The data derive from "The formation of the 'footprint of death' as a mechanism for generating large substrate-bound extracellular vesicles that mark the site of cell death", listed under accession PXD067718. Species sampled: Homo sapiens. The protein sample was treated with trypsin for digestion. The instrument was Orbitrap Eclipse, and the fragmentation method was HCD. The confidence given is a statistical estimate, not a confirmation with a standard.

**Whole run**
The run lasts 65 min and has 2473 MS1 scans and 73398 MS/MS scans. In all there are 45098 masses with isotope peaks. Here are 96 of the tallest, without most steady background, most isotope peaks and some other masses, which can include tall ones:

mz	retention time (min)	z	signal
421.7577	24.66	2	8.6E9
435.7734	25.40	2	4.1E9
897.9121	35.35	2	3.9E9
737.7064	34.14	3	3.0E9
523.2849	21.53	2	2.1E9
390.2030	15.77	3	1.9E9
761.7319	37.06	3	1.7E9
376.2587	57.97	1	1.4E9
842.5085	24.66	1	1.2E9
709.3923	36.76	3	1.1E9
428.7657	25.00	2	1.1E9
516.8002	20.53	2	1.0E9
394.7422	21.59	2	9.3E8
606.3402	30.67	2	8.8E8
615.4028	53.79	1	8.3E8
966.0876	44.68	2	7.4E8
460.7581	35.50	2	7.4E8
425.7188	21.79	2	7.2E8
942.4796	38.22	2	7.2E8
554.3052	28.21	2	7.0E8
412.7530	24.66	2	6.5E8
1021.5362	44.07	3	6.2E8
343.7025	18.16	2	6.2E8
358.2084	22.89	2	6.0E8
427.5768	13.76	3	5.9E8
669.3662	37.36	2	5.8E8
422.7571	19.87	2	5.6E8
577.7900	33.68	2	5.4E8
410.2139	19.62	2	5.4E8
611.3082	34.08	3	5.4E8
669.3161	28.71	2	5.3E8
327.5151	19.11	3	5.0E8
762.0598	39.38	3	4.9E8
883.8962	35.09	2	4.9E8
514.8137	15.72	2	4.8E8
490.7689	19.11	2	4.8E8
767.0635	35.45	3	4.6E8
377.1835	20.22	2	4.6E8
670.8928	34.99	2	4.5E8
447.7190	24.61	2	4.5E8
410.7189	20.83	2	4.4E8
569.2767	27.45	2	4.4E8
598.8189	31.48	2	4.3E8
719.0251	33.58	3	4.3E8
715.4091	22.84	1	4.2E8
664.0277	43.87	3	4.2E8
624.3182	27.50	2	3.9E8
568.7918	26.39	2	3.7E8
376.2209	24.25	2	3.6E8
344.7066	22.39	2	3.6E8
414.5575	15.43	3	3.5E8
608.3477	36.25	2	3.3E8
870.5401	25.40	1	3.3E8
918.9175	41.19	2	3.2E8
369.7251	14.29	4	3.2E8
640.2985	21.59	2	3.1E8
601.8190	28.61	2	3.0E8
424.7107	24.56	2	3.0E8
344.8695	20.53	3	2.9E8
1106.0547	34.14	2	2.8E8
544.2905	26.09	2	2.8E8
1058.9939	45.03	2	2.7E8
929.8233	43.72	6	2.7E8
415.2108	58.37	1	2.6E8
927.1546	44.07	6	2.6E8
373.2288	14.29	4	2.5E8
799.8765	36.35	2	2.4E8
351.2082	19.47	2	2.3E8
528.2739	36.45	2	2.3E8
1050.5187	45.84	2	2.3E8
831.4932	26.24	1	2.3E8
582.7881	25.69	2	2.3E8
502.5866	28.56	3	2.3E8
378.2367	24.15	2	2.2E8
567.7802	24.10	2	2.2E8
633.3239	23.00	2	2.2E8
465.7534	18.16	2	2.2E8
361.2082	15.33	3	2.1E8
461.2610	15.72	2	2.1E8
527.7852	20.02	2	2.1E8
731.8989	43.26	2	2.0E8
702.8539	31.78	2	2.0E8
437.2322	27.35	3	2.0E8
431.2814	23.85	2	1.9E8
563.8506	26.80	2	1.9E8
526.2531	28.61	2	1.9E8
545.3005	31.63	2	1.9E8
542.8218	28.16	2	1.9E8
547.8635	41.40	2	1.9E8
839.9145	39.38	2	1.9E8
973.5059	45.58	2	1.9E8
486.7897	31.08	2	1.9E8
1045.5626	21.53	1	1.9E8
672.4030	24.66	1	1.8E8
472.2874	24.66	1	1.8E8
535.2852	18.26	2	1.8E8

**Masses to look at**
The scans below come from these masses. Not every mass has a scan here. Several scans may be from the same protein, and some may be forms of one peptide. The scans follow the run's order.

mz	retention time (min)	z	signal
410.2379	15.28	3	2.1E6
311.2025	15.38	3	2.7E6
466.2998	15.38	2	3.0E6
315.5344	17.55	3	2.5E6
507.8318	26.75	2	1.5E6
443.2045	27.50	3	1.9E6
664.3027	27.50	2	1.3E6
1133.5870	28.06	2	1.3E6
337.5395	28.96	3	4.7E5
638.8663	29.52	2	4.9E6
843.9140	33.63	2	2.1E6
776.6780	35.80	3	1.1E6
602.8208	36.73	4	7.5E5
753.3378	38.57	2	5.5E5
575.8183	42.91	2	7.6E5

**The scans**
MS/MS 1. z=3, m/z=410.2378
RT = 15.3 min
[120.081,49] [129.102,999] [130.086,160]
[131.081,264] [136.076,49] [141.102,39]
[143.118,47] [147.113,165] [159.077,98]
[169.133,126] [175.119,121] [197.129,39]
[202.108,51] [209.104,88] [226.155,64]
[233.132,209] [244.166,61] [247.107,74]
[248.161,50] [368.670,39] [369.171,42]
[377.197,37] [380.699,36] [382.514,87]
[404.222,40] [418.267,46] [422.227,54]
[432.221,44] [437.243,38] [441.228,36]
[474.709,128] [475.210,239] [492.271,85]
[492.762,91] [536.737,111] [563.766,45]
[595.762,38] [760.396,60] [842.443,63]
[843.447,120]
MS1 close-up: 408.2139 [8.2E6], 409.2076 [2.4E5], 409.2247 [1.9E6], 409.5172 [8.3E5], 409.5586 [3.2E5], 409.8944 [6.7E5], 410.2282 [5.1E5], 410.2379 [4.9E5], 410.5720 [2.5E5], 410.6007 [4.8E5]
Possible peptides: {"VKQLAEEQKR": "medium, 70%", "none of these": "very low, 30%"}
Ion assignments: 175.12 (y1); 226.16 (b4-H2O++); 380.70 (y6++); 437.24 (y7++); 492.27 (y8-H2O++); 492.76 (y8-NH3++); 760.40 (y6)

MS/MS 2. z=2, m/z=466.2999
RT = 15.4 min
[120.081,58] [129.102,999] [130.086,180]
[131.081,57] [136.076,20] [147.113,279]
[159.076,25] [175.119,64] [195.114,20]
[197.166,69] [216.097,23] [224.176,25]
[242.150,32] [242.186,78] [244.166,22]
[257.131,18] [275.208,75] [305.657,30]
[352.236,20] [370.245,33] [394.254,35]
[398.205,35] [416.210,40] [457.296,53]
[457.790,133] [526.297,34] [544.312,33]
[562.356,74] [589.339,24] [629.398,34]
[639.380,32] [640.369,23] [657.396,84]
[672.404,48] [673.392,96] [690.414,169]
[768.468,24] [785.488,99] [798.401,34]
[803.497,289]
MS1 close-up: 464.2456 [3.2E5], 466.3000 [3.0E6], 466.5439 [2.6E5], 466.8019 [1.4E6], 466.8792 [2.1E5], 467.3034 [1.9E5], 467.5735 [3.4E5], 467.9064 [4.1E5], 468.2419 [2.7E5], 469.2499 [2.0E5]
Possible peptides: {"KLQSSLKK": "high, 99%"}
Ion assignments: 129.10 (y1-H2O); 130.09 (y1-NH3); 147.11 (y1); 216.10 (int(QS)); 224.18 (b2-H2O); 242.15 (int(LQ)); 242.19 (b2); 275.21 (y2); 352.24 (b3-H2O); 370.25 (b3); 457.30 (parent-H2O++); 457.79 (parent-NH3++); 526.30 (b5-H2O); 544.31 (b5); 562.36 (y5); 629.40 (a6); 639.38 (b6-H2O); 640.37 (b6-NH3); 657.40 (b6); 672.40 (y6-H2O); 673.39 (y6-NH3); 690.41 (y6); 768.47 (b7-NH3); 785.49 (b7); 803.50 (y7)

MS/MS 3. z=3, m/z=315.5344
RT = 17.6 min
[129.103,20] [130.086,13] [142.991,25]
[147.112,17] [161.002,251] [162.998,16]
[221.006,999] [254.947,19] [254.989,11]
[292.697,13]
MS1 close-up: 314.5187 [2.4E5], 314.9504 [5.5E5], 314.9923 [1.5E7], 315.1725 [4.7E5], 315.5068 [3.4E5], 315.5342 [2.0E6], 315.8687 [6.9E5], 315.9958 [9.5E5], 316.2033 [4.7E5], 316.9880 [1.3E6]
Possible peptides: {"RKLDVSVK": "low, 60%", "none of these": "low, 40%"}
Ion assignments: 129.10 (y1-H2O); 130.09 (y1-NH3); 147.11 (y1)

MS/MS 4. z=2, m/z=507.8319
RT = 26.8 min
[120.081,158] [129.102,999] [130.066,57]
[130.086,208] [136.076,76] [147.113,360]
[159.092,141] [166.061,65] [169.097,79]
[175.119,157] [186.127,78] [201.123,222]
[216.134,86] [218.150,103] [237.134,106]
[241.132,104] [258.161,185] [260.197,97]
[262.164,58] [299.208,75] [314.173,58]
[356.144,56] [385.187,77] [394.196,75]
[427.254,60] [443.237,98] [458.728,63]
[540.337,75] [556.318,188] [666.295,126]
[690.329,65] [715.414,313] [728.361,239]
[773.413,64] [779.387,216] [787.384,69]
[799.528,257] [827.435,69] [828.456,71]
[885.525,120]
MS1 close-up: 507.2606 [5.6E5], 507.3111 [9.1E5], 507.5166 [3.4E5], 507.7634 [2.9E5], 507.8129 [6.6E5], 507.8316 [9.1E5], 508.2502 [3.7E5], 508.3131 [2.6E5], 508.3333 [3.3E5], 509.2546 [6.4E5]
Possible peptides: {"SKAELLLLK": "fairly high, 90%"}
Ion assignments: 129.10 (y1-H2O); 130.09 (y1-NH3); 147.11 (y1); 216.13 (b2); 260.20 (y2); 799.53 (y7)

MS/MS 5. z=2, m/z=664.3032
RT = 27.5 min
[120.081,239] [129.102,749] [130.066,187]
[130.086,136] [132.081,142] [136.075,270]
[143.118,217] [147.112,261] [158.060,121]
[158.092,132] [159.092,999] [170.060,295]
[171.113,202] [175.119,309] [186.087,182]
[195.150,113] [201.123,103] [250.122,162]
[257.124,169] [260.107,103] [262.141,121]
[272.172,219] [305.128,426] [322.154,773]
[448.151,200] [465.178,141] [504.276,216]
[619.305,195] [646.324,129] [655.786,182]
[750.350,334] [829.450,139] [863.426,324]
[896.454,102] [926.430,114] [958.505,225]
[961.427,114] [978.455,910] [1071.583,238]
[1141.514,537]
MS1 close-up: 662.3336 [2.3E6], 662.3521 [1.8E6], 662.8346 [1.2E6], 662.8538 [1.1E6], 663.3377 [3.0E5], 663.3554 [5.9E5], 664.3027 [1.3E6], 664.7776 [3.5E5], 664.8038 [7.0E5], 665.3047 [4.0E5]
Possible peptides: {"WYDLMDNKDK": "high, 99%"}
Ion assignments: 129.10 (y1-H2O); 130.09 (y1-NH3); 136.08 (Imm-Y); 147.11 (y1); 159.09 (Imm-W); 262.14 (y2); 322.15 (a2); 465.18 (b3); 504.28 (y4); 619.31 (y5); 655.79 (parent-NH3++); 750.35 (y6); 863.43 (y7); 961.43 (y8-NH3); 978.46 (y8); 1141.51 (y9)

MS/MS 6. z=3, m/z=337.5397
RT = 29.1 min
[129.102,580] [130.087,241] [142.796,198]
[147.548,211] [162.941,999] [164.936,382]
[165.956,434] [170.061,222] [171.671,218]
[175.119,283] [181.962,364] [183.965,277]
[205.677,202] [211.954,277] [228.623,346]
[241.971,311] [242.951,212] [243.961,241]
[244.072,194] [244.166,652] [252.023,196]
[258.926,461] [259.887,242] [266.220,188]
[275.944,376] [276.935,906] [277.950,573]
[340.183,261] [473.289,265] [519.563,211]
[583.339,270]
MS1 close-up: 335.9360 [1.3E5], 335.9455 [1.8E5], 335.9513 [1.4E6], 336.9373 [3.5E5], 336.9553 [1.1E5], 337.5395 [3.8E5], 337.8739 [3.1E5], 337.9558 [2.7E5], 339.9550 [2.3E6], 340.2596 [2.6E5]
Possible peptides: no confident match

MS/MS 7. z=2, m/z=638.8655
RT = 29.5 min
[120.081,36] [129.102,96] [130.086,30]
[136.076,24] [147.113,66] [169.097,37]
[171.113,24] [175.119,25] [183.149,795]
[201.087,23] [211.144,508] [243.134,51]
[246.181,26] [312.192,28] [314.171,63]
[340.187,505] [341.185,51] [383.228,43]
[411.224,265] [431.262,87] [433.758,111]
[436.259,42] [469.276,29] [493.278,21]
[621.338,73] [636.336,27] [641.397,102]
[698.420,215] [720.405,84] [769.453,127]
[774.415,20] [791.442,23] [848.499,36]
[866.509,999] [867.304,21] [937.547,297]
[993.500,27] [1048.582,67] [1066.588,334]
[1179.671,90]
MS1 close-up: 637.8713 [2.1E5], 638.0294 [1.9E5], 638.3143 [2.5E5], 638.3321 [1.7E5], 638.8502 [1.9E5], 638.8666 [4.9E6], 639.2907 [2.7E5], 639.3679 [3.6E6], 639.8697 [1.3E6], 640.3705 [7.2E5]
Possible peptides: {"PLEAPAGPLGQVK": "high, 99%"}
Ion assignments: 129.10 (y1-H2O); 130.09 (y1-NH3); 147.11 (y1); 169.10 (int(AP)); 171.11 (int(LG)); 183.15 (a2); 201.09 (int(EA)); 211.14 (b2); 243.13 (int(LE)); 246.18 (y2); 312.19 (a3); 314.17 (int(LEA)); 340.19 (b3); 383.23 (a4); 411.22 (b4); 431.26 (y4); 433.76 (y9++); 469.28 (y10++); 493.28 (int(PAGPLG)); 636.34 (b7); 641.40 (y6); 698.42 (y7); 769.45 (y8); 866.51 (y9); 937.55 (y10); 1048.58 (y11-H2O); 1066.59 (y11); 1179.67 (y12)

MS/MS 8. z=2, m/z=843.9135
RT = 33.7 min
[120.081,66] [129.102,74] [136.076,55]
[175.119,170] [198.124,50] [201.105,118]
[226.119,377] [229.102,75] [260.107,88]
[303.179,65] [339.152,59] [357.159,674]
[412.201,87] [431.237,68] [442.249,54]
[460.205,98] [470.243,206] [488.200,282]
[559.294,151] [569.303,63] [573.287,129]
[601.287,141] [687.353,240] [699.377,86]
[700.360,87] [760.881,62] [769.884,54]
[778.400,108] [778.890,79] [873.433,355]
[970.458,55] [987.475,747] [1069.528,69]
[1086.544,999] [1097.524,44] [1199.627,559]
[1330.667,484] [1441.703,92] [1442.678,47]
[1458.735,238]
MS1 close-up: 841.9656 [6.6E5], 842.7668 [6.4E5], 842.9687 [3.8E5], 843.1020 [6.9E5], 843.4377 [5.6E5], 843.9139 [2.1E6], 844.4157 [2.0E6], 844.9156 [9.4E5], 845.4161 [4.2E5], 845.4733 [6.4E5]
Possible peptides: {"MPQMIVNWQQQQR": "high, 99%"}
Ion assignments: 175.12 (y1); 198.12 (int(PQ-CO)); 201.11 (a2); 226.12 (int(PQ)); 229.10 (b2); 260.11 (int(QM)); 303.18 (y2); 339.15 (b3-H2O); 357.16 (b3); 431.24 (y3); 460.21 (a4); 470.24 (int(PQMI)); 488.20 (b4); 559.29 (y4); 573.29 (a5); 601.29 (b5); 687.35 (y5); 769.88 (y12-NH3++); 778.40 (y12++); 873.43 (y6); 970.46 (y7-NH3); 987.48 (y7); 1086.54 (y8); 1199.63 (y9); 1330.67 (y10); 1441.70 (y11-NH3); 1458.74 (y11)

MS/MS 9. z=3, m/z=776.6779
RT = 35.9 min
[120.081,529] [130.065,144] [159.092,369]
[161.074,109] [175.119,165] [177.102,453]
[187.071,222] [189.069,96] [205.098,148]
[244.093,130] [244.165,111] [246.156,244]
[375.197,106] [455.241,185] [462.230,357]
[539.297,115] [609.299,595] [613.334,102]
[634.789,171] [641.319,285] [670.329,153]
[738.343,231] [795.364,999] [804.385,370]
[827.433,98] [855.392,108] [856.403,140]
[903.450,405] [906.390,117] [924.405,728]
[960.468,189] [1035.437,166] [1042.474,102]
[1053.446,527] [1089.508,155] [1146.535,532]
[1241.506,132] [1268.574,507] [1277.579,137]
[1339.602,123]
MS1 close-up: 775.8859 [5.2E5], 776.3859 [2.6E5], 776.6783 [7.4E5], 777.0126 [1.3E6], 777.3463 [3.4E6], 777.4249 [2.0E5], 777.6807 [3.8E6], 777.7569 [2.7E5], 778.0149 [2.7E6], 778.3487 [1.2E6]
Possible peptides: {"GFGDGGGAPSWAPEDAWMGTHPK": "fairly high, 90%"}
Ion assignments: 120.08 (Imm-F); 159.09 (Imm-W); 177.10 (a2); 205.10 (b2); 244.17 (y2); 539.30 (y5); 634.79 (y11++); 670.33 (y6); 855.39 (y15++); 856.40 (y7); 1042.47 (y9); 1053.45 (y21-H2O++); 1268.57 (y11); 1339.60 (y12)

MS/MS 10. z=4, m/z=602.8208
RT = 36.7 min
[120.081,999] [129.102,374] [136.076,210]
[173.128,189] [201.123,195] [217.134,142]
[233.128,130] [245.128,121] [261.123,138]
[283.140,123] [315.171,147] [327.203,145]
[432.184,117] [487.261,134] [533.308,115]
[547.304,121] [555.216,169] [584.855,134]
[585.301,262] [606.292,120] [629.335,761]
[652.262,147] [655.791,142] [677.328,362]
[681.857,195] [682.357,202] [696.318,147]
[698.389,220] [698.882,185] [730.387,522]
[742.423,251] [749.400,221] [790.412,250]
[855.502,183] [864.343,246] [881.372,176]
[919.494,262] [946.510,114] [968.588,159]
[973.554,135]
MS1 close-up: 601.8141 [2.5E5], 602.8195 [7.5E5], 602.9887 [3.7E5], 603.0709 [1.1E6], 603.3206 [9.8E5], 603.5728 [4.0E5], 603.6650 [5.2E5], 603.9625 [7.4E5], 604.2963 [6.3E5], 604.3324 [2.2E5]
Possible peptides: {"QN(deam)GRDPPDPYVSLLLLPDKNR": "fairly high, 90%"}
Ion assignments: 136.08 (Imm-Y); 315.17 (y5++); 432.18 (b8-H2O++); 555.22 (b5-NH3); 584.86 (y10++); 629.34 (y5); 652.26 (b6-NH3); 655.79 (b12-NH3++); 742.42 (y6); 855.50 (y7); 864.34 (b8-NH3); 881.37 (b8); 968.59 (y8)

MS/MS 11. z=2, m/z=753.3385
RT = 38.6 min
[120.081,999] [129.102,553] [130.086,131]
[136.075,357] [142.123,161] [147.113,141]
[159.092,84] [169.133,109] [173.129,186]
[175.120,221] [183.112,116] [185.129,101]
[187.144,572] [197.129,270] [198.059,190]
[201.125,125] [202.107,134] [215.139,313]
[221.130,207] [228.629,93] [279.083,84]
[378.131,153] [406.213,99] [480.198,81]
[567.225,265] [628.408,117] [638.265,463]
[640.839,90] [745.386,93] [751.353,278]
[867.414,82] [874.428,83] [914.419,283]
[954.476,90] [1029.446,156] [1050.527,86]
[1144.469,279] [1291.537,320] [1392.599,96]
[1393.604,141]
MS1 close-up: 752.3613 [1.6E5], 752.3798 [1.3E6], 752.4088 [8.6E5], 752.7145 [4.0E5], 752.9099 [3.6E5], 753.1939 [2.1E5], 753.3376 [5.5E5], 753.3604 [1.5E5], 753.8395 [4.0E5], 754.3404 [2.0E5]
Possible peptides: unidentified

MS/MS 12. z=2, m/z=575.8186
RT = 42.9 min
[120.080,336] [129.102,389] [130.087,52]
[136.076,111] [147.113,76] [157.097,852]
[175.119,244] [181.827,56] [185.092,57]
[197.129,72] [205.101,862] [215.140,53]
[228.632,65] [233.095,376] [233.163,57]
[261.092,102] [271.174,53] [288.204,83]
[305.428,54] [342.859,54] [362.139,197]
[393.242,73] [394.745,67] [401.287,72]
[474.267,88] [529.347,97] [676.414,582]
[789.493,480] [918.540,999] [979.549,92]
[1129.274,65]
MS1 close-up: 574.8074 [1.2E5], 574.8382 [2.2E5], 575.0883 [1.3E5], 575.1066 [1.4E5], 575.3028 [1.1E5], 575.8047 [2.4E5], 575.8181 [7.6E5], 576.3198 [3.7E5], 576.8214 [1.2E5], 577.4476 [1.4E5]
Possible peptides: {"TMEIFQLLR": "high, 99%"}
Ion assignments: 120.08 (Imm-F); 175.12 (y1); 205.10 (a2); 233.10 (b2); 261.09 (int(ME)); 271.17 (y2-NH3); 288.20 (y2); 362.14 (b3); 401.29 (y3); 529.35 (y4); 676.41 (y5); 789.49 (y6); 918.54 (y7)

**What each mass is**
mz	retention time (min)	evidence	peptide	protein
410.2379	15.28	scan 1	VKQLAEEQKR (uncertain)	GADD45GIP1, if the peptide is right
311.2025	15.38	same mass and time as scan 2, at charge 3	KLQSSLKK	BTF3L4
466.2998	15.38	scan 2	KLQSSLKK	BTF3L4
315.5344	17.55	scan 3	RKLDVSVK (uncertain)	ESYT1, if the peptide is right
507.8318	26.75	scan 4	SKAELLLLK	GTF3C2
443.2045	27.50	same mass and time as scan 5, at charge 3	WYDLMDNKDK	ESYT1
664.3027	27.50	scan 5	WYDLMDNKDK	ESYT1
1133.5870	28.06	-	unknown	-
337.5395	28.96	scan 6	unknown	-
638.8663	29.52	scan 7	PLEAPAGPLGQVK	ESYT1
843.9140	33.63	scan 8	MPQMIVNWQQQQR	GADD45GIP1
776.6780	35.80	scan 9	GFGDGGGAPSWAPEDAWMGTHPK	TSEN15
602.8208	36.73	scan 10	QN(deam)GRDPPDPYVSLLLLPDKNR	ESYT1
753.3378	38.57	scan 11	unknown	-
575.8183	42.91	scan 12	TMEIFQLLR	MED30

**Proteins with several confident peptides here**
- Scans 5, 7 and 10: 3 peptides of Extended synaptotagmin-1 (ESYT1, Q9BSJ8). These scans cover residues 964-976, 1000-1020 and 1092-1101 of its 1104 residues. Scan 3 may belong here too.